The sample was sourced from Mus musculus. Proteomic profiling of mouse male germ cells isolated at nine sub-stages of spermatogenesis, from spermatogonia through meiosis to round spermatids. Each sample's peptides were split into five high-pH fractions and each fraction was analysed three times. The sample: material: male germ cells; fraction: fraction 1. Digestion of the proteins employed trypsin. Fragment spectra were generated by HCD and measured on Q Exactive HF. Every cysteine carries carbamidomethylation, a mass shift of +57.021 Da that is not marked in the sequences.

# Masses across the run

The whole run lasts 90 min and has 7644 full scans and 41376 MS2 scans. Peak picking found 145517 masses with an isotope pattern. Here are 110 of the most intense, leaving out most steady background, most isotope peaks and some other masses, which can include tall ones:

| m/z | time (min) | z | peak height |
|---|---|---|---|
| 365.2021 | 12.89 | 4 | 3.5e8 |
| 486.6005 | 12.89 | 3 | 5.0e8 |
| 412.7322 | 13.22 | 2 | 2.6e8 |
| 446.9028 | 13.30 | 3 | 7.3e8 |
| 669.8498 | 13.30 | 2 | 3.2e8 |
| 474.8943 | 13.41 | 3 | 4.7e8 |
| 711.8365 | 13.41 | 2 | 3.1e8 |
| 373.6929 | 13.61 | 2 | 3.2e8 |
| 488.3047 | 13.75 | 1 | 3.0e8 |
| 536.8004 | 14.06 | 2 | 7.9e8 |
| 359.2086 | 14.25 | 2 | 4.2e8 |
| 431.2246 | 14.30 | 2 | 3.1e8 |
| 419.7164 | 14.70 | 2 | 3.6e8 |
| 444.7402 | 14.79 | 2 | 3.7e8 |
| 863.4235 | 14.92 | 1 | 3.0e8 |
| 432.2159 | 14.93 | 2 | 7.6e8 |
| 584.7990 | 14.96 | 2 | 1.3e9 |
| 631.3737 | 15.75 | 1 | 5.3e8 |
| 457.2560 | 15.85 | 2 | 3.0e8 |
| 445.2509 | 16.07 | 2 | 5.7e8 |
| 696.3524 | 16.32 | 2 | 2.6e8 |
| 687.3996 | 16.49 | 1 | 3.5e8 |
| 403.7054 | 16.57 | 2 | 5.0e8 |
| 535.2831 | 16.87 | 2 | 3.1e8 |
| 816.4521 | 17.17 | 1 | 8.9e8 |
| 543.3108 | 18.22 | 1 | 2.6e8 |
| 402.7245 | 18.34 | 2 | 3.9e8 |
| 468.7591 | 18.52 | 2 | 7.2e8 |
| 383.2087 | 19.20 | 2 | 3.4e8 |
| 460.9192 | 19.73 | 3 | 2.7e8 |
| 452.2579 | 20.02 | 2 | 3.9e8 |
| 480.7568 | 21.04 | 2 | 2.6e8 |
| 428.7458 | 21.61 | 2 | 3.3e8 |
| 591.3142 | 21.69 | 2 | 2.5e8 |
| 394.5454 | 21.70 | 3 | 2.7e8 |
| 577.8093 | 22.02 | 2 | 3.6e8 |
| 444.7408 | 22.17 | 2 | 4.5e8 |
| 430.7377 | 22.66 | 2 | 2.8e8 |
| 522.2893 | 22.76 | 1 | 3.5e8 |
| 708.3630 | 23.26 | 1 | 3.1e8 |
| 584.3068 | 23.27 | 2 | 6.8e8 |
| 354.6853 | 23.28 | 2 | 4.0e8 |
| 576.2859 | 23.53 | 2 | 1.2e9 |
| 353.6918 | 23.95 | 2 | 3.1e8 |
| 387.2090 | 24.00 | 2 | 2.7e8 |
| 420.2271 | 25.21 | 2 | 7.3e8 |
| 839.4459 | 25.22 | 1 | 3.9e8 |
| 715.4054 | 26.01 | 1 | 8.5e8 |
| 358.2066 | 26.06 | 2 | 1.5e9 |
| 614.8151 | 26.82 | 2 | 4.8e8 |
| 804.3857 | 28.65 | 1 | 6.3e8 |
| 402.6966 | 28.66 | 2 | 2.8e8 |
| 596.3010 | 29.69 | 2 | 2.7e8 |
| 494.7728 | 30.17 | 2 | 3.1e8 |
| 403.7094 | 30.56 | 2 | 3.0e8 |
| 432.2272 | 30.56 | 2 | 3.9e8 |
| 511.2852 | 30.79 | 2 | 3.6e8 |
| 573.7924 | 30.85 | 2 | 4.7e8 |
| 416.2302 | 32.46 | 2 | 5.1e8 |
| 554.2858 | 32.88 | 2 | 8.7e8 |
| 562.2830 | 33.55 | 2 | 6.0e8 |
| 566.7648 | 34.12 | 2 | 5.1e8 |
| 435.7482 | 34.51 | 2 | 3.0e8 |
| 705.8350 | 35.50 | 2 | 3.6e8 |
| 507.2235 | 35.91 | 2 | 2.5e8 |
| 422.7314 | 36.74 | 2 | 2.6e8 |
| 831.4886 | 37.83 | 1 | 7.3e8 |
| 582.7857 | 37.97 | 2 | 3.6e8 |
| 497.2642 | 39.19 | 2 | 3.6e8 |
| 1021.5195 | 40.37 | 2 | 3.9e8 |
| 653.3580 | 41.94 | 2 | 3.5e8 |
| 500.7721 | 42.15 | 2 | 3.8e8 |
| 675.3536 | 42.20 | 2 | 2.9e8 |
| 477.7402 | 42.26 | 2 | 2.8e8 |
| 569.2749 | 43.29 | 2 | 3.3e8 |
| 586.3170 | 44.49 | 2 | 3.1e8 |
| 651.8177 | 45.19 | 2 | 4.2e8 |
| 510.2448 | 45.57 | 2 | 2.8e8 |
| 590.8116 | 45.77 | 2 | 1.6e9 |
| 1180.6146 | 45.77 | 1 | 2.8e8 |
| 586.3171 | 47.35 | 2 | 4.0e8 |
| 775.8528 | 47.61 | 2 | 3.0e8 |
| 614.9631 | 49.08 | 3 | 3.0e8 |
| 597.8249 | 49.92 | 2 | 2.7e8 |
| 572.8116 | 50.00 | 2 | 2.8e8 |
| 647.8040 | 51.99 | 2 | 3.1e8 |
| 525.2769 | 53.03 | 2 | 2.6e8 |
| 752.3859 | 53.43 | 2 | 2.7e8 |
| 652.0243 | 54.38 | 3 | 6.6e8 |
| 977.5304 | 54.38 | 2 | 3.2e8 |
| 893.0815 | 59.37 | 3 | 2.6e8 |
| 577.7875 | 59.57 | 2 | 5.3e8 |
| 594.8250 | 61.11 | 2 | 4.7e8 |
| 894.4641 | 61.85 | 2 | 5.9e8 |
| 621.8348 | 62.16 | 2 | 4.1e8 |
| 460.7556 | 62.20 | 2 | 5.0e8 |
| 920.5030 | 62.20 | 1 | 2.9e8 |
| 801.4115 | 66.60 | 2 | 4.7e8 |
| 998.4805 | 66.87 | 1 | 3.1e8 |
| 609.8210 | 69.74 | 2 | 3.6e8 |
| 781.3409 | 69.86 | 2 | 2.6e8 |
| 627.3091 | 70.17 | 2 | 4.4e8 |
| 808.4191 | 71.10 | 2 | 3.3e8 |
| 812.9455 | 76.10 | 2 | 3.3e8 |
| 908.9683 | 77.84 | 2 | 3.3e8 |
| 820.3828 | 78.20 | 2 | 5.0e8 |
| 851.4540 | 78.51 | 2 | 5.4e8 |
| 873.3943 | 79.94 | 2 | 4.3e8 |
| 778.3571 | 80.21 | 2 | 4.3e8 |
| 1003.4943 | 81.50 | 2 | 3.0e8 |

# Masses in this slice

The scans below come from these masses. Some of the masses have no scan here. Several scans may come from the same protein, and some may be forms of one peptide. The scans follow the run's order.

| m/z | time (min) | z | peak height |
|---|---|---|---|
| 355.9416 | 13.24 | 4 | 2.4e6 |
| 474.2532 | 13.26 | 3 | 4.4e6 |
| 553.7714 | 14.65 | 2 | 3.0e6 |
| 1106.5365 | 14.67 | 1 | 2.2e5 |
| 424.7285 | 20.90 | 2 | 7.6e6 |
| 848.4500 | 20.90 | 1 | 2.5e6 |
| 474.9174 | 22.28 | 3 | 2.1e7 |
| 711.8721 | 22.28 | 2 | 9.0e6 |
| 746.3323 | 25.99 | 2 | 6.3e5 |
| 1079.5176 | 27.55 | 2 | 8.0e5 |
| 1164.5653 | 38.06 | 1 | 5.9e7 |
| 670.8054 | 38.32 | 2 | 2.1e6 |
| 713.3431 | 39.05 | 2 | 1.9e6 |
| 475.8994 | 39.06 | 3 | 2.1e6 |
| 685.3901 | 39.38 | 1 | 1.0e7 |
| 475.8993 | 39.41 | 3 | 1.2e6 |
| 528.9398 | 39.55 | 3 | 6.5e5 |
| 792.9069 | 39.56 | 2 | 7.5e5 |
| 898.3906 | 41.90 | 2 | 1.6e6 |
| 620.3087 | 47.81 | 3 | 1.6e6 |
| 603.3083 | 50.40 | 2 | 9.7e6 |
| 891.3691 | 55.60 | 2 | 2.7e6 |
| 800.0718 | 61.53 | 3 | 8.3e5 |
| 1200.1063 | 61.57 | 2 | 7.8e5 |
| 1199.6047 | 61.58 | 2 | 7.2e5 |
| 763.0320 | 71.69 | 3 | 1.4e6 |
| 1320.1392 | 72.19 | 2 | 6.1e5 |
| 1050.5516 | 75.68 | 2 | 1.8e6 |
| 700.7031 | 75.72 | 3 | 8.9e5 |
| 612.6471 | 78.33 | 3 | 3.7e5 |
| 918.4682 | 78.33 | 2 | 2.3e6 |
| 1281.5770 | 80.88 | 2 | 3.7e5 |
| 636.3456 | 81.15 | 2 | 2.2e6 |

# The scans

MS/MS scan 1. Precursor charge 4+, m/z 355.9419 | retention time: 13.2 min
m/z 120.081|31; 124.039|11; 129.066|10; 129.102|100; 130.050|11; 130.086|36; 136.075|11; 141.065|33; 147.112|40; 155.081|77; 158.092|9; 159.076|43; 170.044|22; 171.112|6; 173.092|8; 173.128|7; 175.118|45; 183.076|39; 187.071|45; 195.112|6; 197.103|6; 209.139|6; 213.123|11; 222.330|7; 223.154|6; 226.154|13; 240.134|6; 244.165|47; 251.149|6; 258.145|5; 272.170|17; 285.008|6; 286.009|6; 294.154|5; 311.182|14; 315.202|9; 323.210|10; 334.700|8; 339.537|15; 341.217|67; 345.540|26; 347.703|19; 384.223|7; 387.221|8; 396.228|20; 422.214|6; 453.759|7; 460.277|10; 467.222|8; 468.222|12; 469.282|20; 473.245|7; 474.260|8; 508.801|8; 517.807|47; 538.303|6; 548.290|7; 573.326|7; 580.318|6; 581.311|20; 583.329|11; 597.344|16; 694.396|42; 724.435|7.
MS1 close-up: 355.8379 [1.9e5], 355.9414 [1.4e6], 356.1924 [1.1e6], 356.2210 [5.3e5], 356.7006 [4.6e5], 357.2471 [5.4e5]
Possible peptides:
  EAGEPGRPGTKPPK	90%
Source protein: Histone-lysine N-methyltransferase SETD1A (Setd1a, E9PYH6)
Identified fragments: 129.102 [y1-H2O], 341.217 [y3], 244.165 [y2], 517.807 [y10++], 147.112 [y1], 183.076 [b2-H2O], 130.086 [y1-NH3], 345.540 [y10+++], 469.282 [y9++], 311.182 [internal PGR], 226.154 [y2-H2O], 460.277 [y9-H2O++], 508.801 [y10-H2O++], 173.092 [a2], 573.326 [y11-H2O++], 724.435 [y7], 384.223 [internal PGTK], 171.112 [y3++]

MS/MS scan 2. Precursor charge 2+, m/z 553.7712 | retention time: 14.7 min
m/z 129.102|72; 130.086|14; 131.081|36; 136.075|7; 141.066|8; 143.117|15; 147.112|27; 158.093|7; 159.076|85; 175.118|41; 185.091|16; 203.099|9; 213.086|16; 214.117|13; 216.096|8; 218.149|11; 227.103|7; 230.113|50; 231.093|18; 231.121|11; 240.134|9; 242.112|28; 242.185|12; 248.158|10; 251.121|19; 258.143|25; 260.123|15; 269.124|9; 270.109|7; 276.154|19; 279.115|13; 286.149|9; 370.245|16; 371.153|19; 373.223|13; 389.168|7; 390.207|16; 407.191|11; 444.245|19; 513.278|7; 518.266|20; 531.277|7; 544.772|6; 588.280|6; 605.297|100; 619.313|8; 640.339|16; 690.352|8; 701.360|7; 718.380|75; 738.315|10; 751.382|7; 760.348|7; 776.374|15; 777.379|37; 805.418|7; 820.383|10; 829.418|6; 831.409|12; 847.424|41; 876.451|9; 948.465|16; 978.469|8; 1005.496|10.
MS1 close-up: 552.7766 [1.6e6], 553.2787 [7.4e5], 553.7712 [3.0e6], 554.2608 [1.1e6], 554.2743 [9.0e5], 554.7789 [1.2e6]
Possible peptides:
  TGTELSQSQR	99%
Source protein: Protein downstream neighbor of Son (Donson, Q9QXP4)
Identified fragments: 605.297 [y5], 159.076 [b2], 718.380 [y6], 175.118 [y1], 847.424 [y7], 131.081 [a2], 242.112 [b3-H2O], 518.266 [y4], 371.153 [b4-H2O], 390.207 [y3], 948.465 [y8], 260.123 [b3], 1005.496 [y9], 286.149 [y2-NH3], 216.096 [internal SQ], 141.066 [b2-H2O], 701.360 [y6-NH3], 158.093 [y1-NH3], 389.168 [b4], 829.418 [y7-H2O], 544.772 [precursor-H2O++]

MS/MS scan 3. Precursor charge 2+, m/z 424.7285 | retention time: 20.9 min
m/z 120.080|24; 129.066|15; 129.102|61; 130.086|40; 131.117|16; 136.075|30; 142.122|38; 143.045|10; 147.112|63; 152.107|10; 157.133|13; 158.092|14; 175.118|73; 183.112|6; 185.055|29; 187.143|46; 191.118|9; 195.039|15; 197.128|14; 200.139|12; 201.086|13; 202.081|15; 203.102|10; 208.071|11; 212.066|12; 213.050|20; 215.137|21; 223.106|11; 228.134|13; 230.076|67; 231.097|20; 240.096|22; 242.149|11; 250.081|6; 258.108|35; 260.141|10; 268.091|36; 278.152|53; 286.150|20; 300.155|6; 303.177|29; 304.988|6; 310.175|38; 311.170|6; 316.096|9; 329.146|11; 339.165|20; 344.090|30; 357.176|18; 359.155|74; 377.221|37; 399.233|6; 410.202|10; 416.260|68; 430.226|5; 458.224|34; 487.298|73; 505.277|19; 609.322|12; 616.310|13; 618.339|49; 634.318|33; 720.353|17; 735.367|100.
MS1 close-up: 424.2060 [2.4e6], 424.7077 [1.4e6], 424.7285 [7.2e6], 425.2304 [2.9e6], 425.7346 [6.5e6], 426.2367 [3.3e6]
Possible peptides:
  ITEQVMK	99%
Source protein: Glutathione peroxidase 7 (Gpx7, Q99LJ6)
Identified fragments: 735.367 [y6], 359.155 [internal TEQ], 147.112 [y1], 129.102 [y1-H2O], 278.152 [y2], 187.143 [a2], 130.086 [y1-NH3], 377.221 [y3], 458.224 [internal TEQV], 634.318 [y5], 215.137 [b2], 339.165 [internal EQV-H2O], 505.277 [y4], 357.176 [internal EQV], 197.128 [b2-H2O], 616.310 [y5-H2O], 260.141 [y2-H2O]

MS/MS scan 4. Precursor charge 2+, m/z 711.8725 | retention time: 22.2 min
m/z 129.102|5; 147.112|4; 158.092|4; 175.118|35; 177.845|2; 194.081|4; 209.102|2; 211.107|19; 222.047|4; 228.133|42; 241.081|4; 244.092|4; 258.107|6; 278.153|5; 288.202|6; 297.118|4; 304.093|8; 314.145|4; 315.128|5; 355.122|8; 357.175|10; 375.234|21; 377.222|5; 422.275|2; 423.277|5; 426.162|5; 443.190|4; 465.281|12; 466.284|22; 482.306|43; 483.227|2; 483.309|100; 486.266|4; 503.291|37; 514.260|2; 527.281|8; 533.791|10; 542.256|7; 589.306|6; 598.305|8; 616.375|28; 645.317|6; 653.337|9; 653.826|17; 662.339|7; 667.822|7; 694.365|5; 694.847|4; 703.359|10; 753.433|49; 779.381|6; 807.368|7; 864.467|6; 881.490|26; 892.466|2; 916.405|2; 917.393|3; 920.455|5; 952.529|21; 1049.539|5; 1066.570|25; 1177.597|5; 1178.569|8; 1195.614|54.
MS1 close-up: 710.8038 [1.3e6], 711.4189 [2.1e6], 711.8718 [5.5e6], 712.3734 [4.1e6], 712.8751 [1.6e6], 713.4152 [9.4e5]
Possible peptides:
  VQENAQHIQSLR	99%
Source protein: NOC2 like nucleolar associated transcriptional repressor (Noc2l, J3QK52)
Identified fragments: 1195.614 [y10], 753.433 [y6], 228.133 [b2], 503.291 [y4], 175.118 [y1], 616.375 [y5], 881.490 [y7], 1066.570 [y9], 375.234 [y3], 952.529 [y8], 211.107 [b2-NH3], 653.826 [y11-NH3++], 703.359 [precursor-NH3++], 357.175 [b3], 533.791 [y9++], 653.337 [y11-H2O++], 598.305 [y10++], 662.339 [y11++], 807.368 [b7], 542.256 [b5], 258.107 [internal QE], 864.467 [y7-NH3], 288.202 [y2], 589.306 [y10-H2O++], 779.381 [a7], 920.455 [b8], 1049.539 [y9-NH3], 315.128 [internal ENA], 377.222 [y6++], 1177.597 [y10-H2O], 443.190 [internal QENA], 297.118 [internal ENA-H2O], 244.092 [internal EN], 314.145 [internal NAQ], 486.266 [y4-NH3], 158.092 [y1-NH3], 514.260 [a5]

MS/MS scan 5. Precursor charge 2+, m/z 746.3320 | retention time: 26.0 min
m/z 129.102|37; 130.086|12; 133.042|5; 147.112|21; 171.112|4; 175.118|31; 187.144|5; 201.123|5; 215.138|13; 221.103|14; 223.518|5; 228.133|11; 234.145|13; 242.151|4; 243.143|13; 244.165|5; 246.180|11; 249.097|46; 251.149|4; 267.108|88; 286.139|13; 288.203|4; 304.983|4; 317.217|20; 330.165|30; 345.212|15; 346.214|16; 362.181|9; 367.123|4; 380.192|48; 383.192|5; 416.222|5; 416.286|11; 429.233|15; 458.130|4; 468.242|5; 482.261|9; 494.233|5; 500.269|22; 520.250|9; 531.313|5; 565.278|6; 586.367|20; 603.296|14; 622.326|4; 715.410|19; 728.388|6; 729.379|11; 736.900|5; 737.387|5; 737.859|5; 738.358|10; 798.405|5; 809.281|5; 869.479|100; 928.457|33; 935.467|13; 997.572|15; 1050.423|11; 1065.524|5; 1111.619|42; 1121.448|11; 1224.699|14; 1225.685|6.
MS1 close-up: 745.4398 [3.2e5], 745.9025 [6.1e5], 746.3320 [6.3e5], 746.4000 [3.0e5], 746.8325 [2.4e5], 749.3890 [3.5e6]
Possible peptides:
  [-17.0265]-QDACVHDLQAHSK	90%
Source protein: F-box-like/WD repeat-containing protein TBL1X (Tbl1x, Q9QXE7)
Identified fragments: 129.102 [y1-H2O], 147.112 [y1], 935.467 [y8], 234.145 [y2], 130.086 [y1-NH3], 1050.423 [b9], 1121.448 [b10], 468.242 [y8++], 809.281 [b7], 133.042 [imm C(cam)], 798.405 [y7], 458.130 [b4]

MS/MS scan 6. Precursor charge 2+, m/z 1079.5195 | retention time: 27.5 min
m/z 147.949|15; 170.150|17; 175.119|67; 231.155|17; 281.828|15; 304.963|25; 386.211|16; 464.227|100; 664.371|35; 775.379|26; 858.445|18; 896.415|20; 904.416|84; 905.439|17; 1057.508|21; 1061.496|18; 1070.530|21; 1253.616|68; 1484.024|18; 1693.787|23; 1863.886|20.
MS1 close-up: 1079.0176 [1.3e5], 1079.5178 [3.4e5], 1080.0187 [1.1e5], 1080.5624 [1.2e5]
Possible peptides:
  TAGRPGKENINDEPVDMSAR via the M+1 peak	90%
Source protein: Transcriptional repressor p66-beta (Gatad2b, Q8VHR5)
Identified fragments: 464.227 [y4], 904.416 [y8], 1253.616 [b12], 175.119 [y1], 775.379 [y7], 1693.787 [b16], 386.211 [b4]

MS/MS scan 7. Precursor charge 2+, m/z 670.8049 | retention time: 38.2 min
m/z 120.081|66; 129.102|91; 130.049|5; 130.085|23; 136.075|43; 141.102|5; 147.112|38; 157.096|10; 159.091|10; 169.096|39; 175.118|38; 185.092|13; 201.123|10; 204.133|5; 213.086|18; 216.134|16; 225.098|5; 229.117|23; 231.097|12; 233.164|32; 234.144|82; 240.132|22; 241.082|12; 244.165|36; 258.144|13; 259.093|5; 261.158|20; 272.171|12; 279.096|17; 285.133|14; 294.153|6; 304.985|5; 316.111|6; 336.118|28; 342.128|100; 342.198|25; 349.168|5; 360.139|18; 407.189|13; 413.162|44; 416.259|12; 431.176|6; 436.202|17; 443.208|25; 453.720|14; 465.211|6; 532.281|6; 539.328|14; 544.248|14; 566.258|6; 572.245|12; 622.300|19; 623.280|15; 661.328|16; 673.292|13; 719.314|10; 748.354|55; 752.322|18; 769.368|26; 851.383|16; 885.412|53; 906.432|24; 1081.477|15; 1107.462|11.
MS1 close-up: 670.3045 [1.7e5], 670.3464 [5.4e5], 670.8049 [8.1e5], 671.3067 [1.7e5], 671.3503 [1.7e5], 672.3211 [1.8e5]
Possible peptides:
  YDGVHFSVSDSK	99%
Source protein: Histone-lysine N-methyltransferase SETD1A (Setd1a, E9PYH6)
Identified fragments: 129.102 [y1-H2O], 234.144 [y2], 120.081 [imm F], 136.075 [imm Y], 147.112 [y1], 336.118 [b3], 769.368 [y7], 906.432 [y8], 130.085 [y1-NH3], 622.300 [y6], 279.096 [b2], 436.202 [y4], 216.134 [y2-H2O], 453.720 [y8++], 544.248 [a5], 572.245 [b5], 1107.462 [b10], 719.314 [b6], 294.153 [internal GVH], 349.168 [y3]

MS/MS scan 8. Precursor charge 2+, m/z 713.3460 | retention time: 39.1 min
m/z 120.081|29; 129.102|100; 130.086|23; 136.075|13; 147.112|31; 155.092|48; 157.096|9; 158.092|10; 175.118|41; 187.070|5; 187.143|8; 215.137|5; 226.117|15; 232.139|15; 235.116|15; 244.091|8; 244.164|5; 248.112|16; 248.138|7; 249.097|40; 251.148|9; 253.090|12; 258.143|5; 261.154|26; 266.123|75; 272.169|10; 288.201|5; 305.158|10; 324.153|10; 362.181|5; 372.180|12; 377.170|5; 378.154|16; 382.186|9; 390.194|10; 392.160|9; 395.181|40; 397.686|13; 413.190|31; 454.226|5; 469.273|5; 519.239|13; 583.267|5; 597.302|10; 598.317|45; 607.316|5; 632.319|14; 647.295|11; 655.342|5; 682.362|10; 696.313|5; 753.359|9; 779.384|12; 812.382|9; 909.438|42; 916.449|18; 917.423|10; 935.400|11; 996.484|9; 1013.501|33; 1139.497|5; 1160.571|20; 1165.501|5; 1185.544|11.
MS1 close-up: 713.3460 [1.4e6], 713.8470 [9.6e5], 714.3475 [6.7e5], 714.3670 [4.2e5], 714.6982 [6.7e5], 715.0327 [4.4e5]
Possible peptides:
  HQFPHFLEENK	99%
Source protein: Sal-like protein 4 (Sall4, Q8BX22)
Identified fragments: 129.102 [y1-H2O], 266.123 [b2], 249.097 [b2-NH3], 395.181 [b3-H2O], 1013.501 [y8], 147.112 [y1], 413.190 [b3], 120.081 [imm F], 261.154 [y2], 130.086 [y1-NH3], 1160.571 [y9], 916.449 [y7], 248.112 [b2-H2O], 235.116 [internal PH], 632.319 [y5], 397.686 [b6++], 519.239 [y4], 779.384 [y6], 372.180 [y3-H2O], 647.295 [b5], 390.194 [y3], 324.153 [b5++], 382.186 [internal FPH], 996.484 [y8-NH3], 244.091 [internal EN], 454.226 [b7++], 583.267 [b9++]

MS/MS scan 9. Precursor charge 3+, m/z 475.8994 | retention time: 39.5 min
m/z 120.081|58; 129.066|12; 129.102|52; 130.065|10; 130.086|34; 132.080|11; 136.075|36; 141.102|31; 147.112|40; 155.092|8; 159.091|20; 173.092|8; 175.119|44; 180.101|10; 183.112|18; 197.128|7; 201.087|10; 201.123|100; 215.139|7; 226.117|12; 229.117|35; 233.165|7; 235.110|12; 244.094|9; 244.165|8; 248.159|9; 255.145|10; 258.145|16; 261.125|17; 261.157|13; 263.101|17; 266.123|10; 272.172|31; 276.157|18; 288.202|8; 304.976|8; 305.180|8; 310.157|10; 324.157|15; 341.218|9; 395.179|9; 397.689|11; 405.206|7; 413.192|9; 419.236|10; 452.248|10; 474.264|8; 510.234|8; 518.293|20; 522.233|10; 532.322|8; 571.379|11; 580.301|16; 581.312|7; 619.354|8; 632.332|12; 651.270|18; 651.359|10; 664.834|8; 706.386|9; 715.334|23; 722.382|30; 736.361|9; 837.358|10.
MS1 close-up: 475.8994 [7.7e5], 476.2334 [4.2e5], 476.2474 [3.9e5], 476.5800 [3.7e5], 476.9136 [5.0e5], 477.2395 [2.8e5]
The same neutral mass as scan 8, in a different charge state and at about the same time. Recurring here: scan 8's b2, b3, b5++, b6++, y1, y2 and y5.
Possible peptides:
  HQFPHFLEENK	99%
Source protein: Sal-like protein 4 (Sall4, Q8BX22)
Identified fragments: 120.081 [imm F], 129.102 [y1-H2O], 147.112 [y1], 130.086 [y1-NH3], 324.157 [b5++], 261.157 [y2], 632.332 [y5], 397.689 [b6++], 266.123 [b2], 413.192 [b3], 395.179 [b3-H2O], 510.234 [b8-NH3++]

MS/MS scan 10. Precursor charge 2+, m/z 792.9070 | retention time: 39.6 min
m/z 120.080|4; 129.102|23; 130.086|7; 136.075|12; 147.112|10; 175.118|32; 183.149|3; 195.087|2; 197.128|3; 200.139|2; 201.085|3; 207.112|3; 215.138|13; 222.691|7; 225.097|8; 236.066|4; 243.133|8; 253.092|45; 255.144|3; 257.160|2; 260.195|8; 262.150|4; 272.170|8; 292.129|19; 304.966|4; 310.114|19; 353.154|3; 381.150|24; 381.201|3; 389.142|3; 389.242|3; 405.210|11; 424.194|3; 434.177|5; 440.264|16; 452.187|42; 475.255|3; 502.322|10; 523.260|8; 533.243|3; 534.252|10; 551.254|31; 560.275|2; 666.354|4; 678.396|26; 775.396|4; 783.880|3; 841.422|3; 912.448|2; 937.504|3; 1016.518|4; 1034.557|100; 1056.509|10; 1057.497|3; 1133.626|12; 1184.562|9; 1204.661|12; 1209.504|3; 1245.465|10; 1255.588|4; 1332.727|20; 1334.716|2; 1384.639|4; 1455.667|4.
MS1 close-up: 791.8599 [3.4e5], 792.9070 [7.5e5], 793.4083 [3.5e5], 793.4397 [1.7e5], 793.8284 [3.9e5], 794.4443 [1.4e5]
Possible peptides:
  DHGAAVPASLPEPAPR	99%
Source protein: Protein downstream neighbor of Son (Donson, Q9QXP4)
Identified fragments: 1034.557 [y10], 253.092 [b2], 452.187 [b5], 175.118 [y1], 551.254 [b6], 381.150 [b4], 1332.727 [y14], 310.114 [b3], 440.264 [y4], 1133.626 [y11], 1204.661 [y12], 225.097 [a2], 272.170 [y2], 523.260 [a6], 434.177 [b5-H2O], 666.354 [y6], 1016.518 [b11], 353.154 [a4], 424.194 [a5], 197.128 [internal VP], 937.504 [y9], 255.144 [y2-NH3], 533.243 [b6-H2O], 195.087 [internal HG]

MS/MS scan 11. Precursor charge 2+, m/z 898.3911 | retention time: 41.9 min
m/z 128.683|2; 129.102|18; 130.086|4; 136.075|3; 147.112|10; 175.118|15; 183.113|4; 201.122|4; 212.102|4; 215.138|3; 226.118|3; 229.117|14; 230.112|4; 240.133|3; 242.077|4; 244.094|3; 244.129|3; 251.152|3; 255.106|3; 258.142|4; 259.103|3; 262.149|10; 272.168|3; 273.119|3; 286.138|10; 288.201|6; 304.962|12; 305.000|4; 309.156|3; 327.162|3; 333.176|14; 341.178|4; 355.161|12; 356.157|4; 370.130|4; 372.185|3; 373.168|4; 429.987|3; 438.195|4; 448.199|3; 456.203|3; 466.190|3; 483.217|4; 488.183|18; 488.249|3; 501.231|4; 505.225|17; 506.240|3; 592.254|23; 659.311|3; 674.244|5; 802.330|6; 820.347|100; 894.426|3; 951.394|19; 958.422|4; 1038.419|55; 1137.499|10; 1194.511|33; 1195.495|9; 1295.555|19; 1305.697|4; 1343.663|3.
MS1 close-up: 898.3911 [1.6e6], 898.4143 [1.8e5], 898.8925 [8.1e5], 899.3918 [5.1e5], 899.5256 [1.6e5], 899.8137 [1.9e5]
Possible peptides:
  LDGSQTGVSMPMSGN[+0.9840]GEK	99%
Source protein: Sal-like protein 4 (Sall4, Q8BX22)
Identified fragments: 820.347 [y8], 1038.419 [y10], 1194.511 [y12], 592.254 [y6], 951.394 [y9], 1295.555 [y13], 488.183 [internal PMSGN[+0.9840]], 129.102 [y1-H2O], 505.225 [y5], 333.176 [y3], 229.117 [b2], 355.161 [b4-H2O], 286.138 [b3], 147.112 [y1], 1137.499 [y11], 802.330 [y8-H2O], 130.086 [y1-NH3], 230.112 [internal QT], 201.122 [a2], 258.142 [a3], 483.217 [b5-H2O], 501.231 [b5], 958.422 [b10-H2O], 373.168 [b4], 212.102 [internal QT-H2O], 273.119 [internal GSQ], 448.199 [y4], 226.118 [internal GVS-H2O], 244.129 [internal GVS], 255.106 [internal GSQ-H2O]

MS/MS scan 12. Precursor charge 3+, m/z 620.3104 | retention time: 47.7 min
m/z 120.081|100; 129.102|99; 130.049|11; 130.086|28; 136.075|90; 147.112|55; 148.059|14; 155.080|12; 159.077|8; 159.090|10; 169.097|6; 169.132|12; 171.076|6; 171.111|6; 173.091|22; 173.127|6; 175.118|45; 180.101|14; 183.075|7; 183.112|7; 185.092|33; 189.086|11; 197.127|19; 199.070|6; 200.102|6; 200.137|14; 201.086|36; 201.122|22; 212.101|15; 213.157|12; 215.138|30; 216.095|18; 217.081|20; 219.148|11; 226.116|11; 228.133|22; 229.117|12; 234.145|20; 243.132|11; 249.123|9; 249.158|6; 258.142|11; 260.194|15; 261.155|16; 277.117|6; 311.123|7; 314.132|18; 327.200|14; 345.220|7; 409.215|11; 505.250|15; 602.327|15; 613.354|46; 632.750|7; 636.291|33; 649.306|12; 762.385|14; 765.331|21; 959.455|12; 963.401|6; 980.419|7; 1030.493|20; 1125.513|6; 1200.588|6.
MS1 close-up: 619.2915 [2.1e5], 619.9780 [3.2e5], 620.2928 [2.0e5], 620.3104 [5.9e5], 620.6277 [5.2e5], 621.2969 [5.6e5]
Possible peptides:
  KLEEIPPASQEMAQMR via the M+1 peak	90%
Source protein: E1A-binding protein p400 (Ep400, Q8CHI8)
Identified fragments: 613.354 [b5], 175.118 [y1], 636.291 [y5], 765.331 [y6], 505.250 [y4], 980.419 [y8], 963.401 [y8-NH3]

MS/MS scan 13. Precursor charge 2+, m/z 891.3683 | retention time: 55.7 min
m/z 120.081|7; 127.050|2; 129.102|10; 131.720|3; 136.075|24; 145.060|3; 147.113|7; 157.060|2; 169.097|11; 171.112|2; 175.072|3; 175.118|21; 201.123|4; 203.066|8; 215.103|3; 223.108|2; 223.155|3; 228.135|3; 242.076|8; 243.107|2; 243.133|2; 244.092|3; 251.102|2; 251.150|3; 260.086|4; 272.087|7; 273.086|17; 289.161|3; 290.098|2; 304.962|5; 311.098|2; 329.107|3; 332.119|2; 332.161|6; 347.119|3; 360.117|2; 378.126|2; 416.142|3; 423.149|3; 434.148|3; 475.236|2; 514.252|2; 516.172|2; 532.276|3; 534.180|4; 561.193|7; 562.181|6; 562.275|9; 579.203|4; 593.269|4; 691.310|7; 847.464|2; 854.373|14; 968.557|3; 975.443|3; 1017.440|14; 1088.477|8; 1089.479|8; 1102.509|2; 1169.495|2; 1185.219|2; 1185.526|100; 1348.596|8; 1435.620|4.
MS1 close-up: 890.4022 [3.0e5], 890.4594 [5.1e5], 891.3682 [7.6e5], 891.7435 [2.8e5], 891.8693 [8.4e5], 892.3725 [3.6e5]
Possible peptides:
  GSDSSYPAYYESWNR	99%
Source protein: Histone-lysine N-methyltransferase SETD1A (Setd1a, E9PYH6)
Identified fragments: 1185.526 [y9], 136.075 [imm Y], 175.118 [y1], 854.373 [y6], 1017.440 [y7], 169.097 [internal PA], 562.275 [y4], 203.066 [internal SD], 242.076 [b3-H2O], 1089.479 [y8 M+1], 1348.596 [y10], 1088.477 [y8], 272.087 [internal SDS-H2O], 691.310 [y5], 332.161 [internal YPA], 1435.620 [y11], 260.086 [b3], 579.203 [b6-H2O], 593.269 [y9++], 347.119 [b4], 329.107 [b4-H2O], 145.060 [b2], 289.161 [y2], 175.072 [internal SS], 416.142 [b5-H2O], 434.148 [b5], 157.060 [internal SS-H2O], 223.108 [internal SY-CO], 127.050 [b2-H2O], 290.098 [internal SDS], 475.236 [y3], 251.102 [internal SY]

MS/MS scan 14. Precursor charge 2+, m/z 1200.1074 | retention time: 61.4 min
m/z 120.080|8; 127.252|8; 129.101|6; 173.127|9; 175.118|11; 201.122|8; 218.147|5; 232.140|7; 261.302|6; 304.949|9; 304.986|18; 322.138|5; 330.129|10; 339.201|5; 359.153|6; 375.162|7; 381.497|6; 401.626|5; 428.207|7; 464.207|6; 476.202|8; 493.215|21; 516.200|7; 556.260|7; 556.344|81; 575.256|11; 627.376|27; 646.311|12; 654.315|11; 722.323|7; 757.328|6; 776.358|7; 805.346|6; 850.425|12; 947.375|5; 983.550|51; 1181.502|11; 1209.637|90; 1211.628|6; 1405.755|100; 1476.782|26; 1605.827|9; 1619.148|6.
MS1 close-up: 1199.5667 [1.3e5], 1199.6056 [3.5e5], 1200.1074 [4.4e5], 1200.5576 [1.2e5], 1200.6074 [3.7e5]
Possible peptides:
  TVSFSAAEEAPVPEPSTAAPLQAK via the M+1 peak	90%
Source protein: Histone-lysine N-methyltransferase SETD1A (Setd1a, E9PYH6)
Identified fragments: 1405.755 [y14], 1209.637 [y12], 556.344 [y5], 983.550 [y10], 627.376 [y6], 1476.782 [y15], 646.311 [b7-H2O], 173.127 [a2], 1605.827 [y16], 201.122 [b2], 120.080 [imm F], 428.207 [internal PSTAA], 129.101 [y1-H2O], 359.153 [internal SAAE], 218.147 [y2], 322.138 [internal SFS], 339.201 [internal PLQ]

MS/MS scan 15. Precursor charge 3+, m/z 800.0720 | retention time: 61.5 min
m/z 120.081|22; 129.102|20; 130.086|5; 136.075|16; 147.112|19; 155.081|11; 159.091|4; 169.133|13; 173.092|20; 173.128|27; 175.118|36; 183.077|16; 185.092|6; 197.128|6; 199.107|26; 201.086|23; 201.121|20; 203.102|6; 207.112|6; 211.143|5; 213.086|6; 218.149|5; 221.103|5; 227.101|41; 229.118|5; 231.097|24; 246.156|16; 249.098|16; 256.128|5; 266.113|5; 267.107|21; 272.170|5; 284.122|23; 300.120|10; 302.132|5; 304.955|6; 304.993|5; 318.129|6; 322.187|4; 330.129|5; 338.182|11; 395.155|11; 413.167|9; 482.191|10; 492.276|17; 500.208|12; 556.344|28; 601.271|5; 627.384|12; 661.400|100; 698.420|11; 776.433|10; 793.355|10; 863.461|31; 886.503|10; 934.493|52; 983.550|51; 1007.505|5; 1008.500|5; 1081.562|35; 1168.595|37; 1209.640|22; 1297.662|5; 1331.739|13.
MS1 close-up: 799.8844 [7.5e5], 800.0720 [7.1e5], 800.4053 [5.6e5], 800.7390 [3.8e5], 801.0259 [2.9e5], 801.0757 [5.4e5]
Possible peptides:
  TVSFSAAEEAPVPEPSTAAPLQAK	90%
Source protein: Histone-lysine N-methyltransferase SETD1A (Setd1a, E9PYH6)
Identified fragments: 983.550 [y10], 556.344 [y5], 173.128 [a2], 1209.640 [y12], 120.081 [imm F], 201.121 [b2], 129.102 [y1-H2O], 147.112 [y1], 492.276 [y10++], 627.384 [y6], 698.420 [y7], 886.503 [y9], 130.086 [y1-NH3], 218.149 [y2], 330.129 [internal AEE]

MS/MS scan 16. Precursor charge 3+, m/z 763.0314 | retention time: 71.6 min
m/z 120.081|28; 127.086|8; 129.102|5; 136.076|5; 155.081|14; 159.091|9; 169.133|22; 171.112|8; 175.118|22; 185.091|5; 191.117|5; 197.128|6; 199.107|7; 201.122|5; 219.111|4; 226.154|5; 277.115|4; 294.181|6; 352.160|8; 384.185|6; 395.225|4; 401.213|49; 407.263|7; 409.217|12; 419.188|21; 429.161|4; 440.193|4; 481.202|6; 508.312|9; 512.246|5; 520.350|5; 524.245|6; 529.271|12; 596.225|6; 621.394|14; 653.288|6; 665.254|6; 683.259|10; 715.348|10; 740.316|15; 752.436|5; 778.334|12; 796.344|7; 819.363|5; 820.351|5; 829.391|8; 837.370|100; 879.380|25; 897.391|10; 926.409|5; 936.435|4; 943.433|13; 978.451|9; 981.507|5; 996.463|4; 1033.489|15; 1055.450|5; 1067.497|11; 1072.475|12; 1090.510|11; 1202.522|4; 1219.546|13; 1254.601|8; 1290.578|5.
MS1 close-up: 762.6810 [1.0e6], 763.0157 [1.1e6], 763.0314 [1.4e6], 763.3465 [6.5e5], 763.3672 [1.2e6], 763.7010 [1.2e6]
Possible peptides:
  TPPVLIMNDSEGPVPSEDFSR	99%
Source protein: Sal-like protein 4 (Sall4, Q8BX22)
Identified fragments: 837.370 [y7], 120.081 [imm F], 169.133 [internal PV-CO], 175.118 [y1], 419.188 [y7++], 740.316 [y6], 1033.489 [y9], 155.081 [internal GP], 621.394 [b6], 1219.546 [y11], 409.217 [y3], 1090.510 [y10], 508.312 [b5], 171.112 [a2], 1254.601 [b12], 127.086 [internal GP-CO], 407.263 [internal PPVL], 199.107 [b2], 524.245 [y4], 197.128 [internal PV], 294.181 [internal PPV], 653.288 [y5], 820.351 [y7-NH3], 819.363 [y7-H2O], 520.350 [internal PPVLI], 185.091 [internal PS], 752.436 [b7], 981.507 [b9], 996.463 [y18++], 395.225 [b4], 936.435 [y8], 1202.522 [y11-NH3], 429.161 [internal PSED]

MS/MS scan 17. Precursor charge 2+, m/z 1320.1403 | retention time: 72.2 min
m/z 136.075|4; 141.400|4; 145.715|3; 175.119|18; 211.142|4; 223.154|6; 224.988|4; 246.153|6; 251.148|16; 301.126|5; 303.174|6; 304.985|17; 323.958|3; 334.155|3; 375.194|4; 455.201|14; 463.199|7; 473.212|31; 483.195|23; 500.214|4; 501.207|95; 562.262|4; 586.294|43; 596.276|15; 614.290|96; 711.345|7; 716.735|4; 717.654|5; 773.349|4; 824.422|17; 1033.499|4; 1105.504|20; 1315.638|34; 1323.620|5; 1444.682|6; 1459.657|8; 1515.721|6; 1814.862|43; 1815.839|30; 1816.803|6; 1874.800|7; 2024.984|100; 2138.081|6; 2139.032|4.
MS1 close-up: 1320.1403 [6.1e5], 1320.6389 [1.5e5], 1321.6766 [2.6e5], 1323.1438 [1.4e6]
Possible peptides:
  EAYHLPLPMAAEPLPSSSVSGEEAR via the M+1 peak	90%
Source protein: Histone-lysine N-methyltransferase SETD1A (Setd1a, E9PYH6)
Identified fragments: 2024.984 [y20], 614.290 [b5], 501.207 [b4], 586.294 [a5], 1814.862 [y18], 1315.638 [y13], 473.212 [a4], 483.195 [b4-H2O], 1105.504 [y11], 175.119 [y1], 824.422 [b7], 251.148 [internal HL], 596.276 [b5-H2O], 711.345 [b6], 246.153 [y2], 2138.081 [y21], 1515.721 [y15], 223.154 [internal HL-CO], 1444.682 [y14], 1323.620 [b12], 301.126 [internal YH], 500.214 [internal PMAAE], 136.075 [imm Y], 375.194 [y3], 211.142 [internal LP]

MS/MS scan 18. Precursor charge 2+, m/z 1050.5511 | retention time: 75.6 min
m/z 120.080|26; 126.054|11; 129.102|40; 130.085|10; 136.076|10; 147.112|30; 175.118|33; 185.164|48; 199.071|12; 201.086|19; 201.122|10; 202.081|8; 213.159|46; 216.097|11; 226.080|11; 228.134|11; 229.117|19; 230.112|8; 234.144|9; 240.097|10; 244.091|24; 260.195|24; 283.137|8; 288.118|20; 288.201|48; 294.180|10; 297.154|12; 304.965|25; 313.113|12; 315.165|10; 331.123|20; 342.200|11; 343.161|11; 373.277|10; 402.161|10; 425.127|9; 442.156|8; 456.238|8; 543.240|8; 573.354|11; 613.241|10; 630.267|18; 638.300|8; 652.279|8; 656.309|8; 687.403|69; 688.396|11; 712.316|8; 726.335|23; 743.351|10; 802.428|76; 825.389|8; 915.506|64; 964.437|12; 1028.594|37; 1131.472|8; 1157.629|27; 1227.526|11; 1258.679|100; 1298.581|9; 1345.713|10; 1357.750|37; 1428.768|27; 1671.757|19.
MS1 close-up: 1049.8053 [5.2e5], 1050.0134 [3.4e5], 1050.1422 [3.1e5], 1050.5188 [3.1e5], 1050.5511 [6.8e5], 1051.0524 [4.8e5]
Possible peptides:
  IVENSEAVTEILN[+0.9840]NAELLK	95%
Source protein: 26S proteasome non-ATPase regulatory subunit 5 (Psmd5, Q8BJY1)
Identified fragments: 1258.679 [y11], 802.428 [y7], 687.403 [y6], 915.506 [y8], 185.164 [a2], 213.159 [b2], 129.102 [y1-H2O], 1357.750 [y12], 1028.594 [y9], 147.112 [y1], 1428.768 [y13], 1157.629 [y10], 260.195 [y2], 244.091 [internal EN], 726.335 [b7-NH3], 288.118 [internal SEA], 331.123 [internal ENS], 201.086 [internal EA], 229.117 [internal VE], 313.113 [internal ENS-H2O], 573.354 [y5], 216.097 [internal EN-CO], 342.200 [b3], 343.161 [internal VEN], 226.080 [internal EN-H2O], 743.351 [b7], 373.277 [y3], 201.122 [internal VT], 402.161 [internal NSEA], 130.085 [y1-NH3], 456.238 [b4], 202.081 [internal NS], 825.389 [b8-NH3]

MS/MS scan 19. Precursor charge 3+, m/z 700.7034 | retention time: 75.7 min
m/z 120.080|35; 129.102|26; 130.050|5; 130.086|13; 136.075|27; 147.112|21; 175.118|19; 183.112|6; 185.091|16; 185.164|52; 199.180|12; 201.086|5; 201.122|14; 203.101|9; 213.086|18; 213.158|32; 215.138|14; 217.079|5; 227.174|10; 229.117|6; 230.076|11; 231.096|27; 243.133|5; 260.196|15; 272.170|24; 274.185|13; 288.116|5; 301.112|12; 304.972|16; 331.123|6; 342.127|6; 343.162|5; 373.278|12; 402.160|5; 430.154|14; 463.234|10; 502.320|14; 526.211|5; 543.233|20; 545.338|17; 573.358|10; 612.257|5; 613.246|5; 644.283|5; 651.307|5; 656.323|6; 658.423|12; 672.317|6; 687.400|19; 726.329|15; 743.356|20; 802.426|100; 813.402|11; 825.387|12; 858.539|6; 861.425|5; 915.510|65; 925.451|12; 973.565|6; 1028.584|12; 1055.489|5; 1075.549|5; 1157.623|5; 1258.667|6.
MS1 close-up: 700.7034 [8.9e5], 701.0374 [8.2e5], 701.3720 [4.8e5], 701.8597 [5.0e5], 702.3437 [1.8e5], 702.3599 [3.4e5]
Same neutral mass as scan 18, at another charge and at about the same time. Recurring here: that scan's y1, y2, y3, y5, y6, y7, y8 and y9.
Possible peptides:
  IVENSEAVTEILN[+0.9840]NAELLK	98%
Source protein: 26S proteasome non-ATPase regulatory subunit 5 (Psmd5, Q8BJY1)
Identified fragments: 802.426 [y7], 915.510 [y8], 185.164 [a2], 213.158 [b2], 231.096 [internal TE], 129.102 [y1-H2O], 147.112 [y1], 743.356 [b7], 687.400 [y6], 213.086 [internal TE-H2O], 726.329 [b7-NH3], 260.196 [y2], 430.154 [internal N[+0.9840]NAE], 201.122 [internal VT], 215.138 [internal EI-CO], 502.320 [y4], 130.086 [y1-NH3], 925.451 [b9-H2O], 373.278 [y3], 1028.584 [y9], 825.387 [b8-NH3], 199.180 [internal IL-CO], 301.112 [internal N[+0.9840]NA], 230.076 [internal N[+0.9840]N], 227.174 [internal IL], 573.358 [y5], 203.101 [internal TE-CO], 183.112 [internal VT-H2O], 229.117 [internal VE], 672.317 [b6], 331.123 [internal ENS], 343.162 [internal VEN], 402.160 [internal NSEA], 217.079 [internal SE], 201.086 [internal EA], 243.133 [internal EI], 1055.489 [b10-NH3], 288.116 [internal SEA]

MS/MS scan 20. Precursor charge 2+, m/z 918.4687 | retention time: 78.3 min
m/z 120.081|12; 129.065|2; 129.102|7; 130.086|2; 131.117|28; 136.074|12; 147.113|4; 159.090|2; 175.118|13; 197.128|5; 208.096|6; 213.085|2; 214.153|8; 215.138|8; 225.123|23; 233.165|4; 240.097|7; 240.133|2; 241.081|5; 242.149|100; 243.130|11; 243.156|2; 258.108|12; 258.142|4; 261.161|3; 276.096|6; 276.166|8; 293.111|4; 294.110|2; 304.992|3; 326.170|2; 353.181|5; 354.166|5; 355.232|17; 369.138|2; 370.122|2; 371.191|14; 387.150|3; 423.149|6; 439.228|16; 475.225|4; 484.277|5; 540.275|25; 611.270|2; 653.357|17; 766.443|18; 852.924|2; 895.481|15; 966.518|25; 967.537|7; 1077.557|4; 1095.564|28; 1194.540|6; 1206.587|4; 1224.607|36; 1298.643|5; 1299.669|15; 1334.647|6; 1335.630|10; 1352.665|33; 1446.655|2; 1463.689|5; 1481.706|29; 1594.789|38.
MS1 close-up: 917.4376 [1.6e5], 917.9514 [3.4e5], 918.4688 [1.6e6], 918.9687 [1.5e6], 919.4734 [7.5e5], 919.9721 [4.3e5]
Possible peptides:
  LQLEQEEAELLTYTR	99%
Source protein: E1A-binding protein p400 (Ep400, Q8CHI8)
Identified fragments: 242.149 [b2], 1594.789 [y13], 1224.607 [y10], 1352.665 [y11], 1481.706 [y12], 1095.564 [y9], 966.518 [y8], 540.275 [y4], 225.123 [b2-NH3], 766.443 [y6], 653.357 [y5], 355.232 [b3], 439.228 [y3], 895.481 [y7], 371.191 [internal QLE], 175.118 [y1], 136.074 [imm Y], 258.108 [internal EQ], 1335.630 [y11-NH3], 215.138 [internal LT], 214.153 [a2], 276.166 [y2], 240.097 [internal EQ-H2O], 1334.647 [y11-H2O], 1463.689 [y12-H2O], 484.277 [b4], 197.128 [internal LT-H2O], 353.181 [internal QLE-H2O], 1206.587 [y10-H2O], 1077.557 [y9-H2O], 387.150 [internal EQE], 852.924 [y14-H2O++], 369.138 [internal EQE-H2O]

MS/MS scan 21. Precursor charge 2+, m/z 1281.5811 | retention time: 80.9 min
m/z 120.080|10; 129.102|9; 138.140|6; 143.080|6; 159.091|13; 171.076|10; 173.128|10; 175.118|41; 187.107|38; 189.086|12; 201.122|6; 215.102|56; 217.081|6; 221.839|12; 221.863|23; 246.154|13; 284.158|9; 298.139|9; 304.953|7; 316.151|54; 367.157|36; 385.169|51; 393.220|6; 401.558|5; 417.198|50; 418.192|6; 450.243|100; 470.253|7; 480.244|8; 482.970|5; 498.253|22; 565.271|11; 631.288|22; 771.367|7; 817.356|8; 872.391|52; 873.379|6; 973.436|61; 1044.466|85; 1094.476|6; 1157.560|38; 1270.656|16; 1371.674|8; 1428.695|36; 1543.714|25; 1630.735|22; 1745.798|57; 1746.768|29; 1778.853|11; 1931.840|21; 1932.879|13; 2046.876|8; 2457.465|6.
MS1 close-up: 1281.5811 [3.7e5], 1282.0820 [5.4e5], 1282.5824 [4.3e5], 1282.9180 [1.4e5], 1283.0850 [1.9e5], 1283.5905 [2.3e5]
Possible peptides:
  DVTSLDWN[+0.9840]SDGTLLATGSYDGFAR	98%
Source protein: F-box-like/WD repeat-containing protein TBL1X (Tbl1x, Q9QXE7)
Identified fragments: 450.243 [y4], 1044.466 [y10], 973.436 [y9], 1745.798 [y17], 215.102 [b2], 316.151 [b3], 872.391 [y8], 385.169 [b4-H2O], 417.198 [internal TSLD], 175.118 [y1], 187.107 [a2], 1157.560 [y11], 1428.695 [y14], 1543.714 [y15], 498.253 [b5-H2O], 1630.735 [y16], 631.288 [b6], 1931.840 [y18], 1270.656 [y12], 159.091 [imm W], 246.154 [y2], 189.086 [internal TS], 565.271 [y5], 173.128 [internal VT-CO], 120.080 [imm F], 171.076 [internal TS-H2O], 298.139 [b3-H2O], 817.356 [b7], 2046.876 [y19], 1371.674 [y13], 393.220 [y3], 201.122 [internal VT]

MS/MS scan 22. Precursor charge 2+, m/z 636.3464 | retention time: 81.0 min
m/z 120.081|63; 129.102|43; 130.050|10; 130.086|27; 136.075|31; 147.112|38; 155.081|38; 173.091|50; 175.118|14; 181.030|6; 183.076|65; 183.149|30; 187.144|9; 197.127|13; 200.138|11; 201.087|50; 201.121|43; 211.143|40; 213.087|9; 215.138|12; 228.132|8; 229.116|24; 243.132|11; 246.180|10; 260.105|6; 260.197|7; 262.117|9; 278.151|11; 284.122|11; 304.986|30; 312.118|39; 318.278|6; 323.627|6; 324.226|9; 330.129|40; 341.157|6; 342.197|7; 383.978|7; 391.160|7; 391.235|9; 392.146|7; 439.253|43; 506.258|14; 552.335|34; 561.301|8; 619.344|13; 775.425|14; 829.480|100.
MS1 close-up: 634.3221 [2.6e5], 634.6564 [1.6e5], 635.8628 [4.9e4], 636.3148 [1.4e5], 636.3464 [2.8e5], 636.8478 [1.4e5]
Possible peptides:
  EAELPLIDLMK	99%
Source protein: E1A-binding protein p400 (Ep400, Q8CHI8)
Identified fragments: 829.480 [y7], 183.076 [b2-H2O], 173.091 [a2], 201.087 [b2], 201.121 [internal ID-CO], 439.253 [internal PLID], 129.102 [y1-H2O], 330.129 [b3], 211.143 [internal LP], 312.118 [b3-H2O], 147.112 [y1], 552.335 [internal PLIDL], 183.149 [internal LP-CO], 130.086 [y1-NH3], 229.116 [internal ID], 506.258 [y4], 619.344 [y5], 215.138 [internal EL-CO], 278.151 [y2], 243.132 [internal EL], 391.235 [y3], 324.226 [internal LPL]

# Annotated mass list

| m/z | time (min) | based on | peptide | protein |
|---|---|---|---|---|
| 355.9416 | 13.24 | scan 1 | EAGEPGRPGTKPPK | Setd1a |
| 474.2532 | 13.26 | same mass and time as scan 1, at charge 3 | EAGEPGRPGTKPPK | Setd1a |
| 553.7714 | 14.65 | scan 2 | TGTELSQSQR | Donson |
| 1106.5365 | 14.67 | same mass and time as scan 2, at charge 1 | TGTELSQSQR | Donson |
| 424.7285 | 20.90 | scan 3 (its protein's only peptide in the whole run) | ITEQVMK | Gpx7 (rests on one peptide) |
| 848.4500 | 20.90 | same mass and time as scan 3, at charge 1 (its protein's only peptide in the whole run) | ITEQVMK | Gpx7 (rests on one peptide) |
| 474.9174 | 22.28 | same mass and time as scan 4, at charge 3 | VQENAQHIQSLR | Noc2l |
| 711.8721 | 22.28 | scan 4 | VQENAQHIQSLR | Noc2l |
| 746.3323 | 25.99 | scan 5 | [-17.0265]-QDACVHDLQAHSK | Tbl1x |
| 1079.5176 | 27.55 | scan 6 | TAGRPGKENINDEPVDMSAR via the M+1 peak | Gatad2b |
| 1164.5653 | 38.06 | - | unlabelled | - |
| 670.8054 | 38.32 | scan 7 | YDGVHFSVSDSK | Setd1a |
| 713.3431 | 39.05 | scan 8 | HQFPHFLEENK | Sall4 |
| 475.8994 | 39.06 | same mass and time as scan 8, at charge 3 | HQFPHFLEENK | Sall4 |
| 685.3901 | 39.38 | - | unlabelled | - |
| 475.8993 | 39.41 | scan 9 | HQFPHFLEENK | Sall4 |
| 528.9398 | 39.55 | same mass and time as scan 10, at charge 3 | DHGAAVPASLPEPAPR | Donson |
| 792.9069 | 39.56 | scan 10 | DHGAAVPASLPEPAPR | Donson |
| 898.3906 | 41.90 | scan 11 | LDGSQTGVSMPMSGN[+0.9840]GEK | Sall4 |
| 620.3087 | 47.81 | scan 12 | KLEEIPPASQEMAQMR via the M+1 peak | Ep400 |
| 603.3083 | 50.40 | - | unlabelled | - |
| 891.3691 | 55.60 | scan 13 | GSDSSYPAYYESWNR | Setd1a |
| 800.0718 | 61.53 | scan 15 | TVSFSAAEEAPVPEPSTAAPLQAK | Setd1a |
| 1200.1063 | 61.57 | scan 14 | TVSFSAAEEAPVPEPSTAAPLQAK via the M+1 peak | Setd1a |
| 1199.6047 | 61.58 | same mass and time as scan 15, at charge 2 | TVSFSAAEEAPVPEPSTAAPLQAK | Setd1a |
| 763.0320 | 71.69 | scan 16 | TPPVLIMNDSEGPVPSEDFSR | Sall4 |
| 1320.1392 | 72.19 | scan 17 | EAYHLPLPMAAEPLPSSSVSGEEAR via the M+1 peak | Setd1a |
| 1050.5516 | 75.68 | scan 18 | IVENSEAVTEILN[+0.9840]NAELLK | Psmd5 |
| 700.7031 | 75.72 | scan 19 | IVENSEAVTEILN[+0.9840]NAELLK | Psmd5 |
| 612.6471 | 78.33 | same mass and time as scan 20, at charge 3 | LQLEQEEAELLTYTR | Ep400 |
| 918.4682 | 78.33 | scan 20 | LQLEQEEAELLTYTR | Ep400 |
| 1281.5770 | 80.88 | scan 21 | DVTSLDWN[+0.9840]SDGTLLATGSYDGFAR | Tbl1x |
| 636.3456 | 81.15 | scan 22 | EAELPLIDLMK | Ep400 |

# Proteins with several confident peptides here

- Scans 1, 7, 13, 14, 15 and 17: 5 peptides of Histone-lysine N-methyltransferase SETD1A (Setd1a, E9PYH6). These scans cover residues 42-53, 361-375, 761-785, 945-958 and 1174-1197 of its 1716 residues.
- Scans 2 and 10: 2 peptides of Protein downstream neighbor of Son (Donson, Q9QXP4). These scans cover residues 28-43 and 123-132 of its 560 residues.
- Scans 5 and 21: 2 peptides of F-box-like/WD repeat-containing protein TBL1X (Tbl1x, Q9QXE7). These scans cover residues 240-263 and 393-405 of its 527 residues.
- Scans 8, 9, 11 and 16: 3 peptides of Sal-like protein 4 (Sall4, Q8BX22). These scans cover residues 93-113, 1026-1043 and 1053-1063 of its 1067 residues.
- Scans 12, 20 and 22: 3 peptides of E1A-binding protein p400 (Ep400, Q8CHI8). These scans cover residues 350-365, 977-987 and 2127-2141 of its 3072 residues.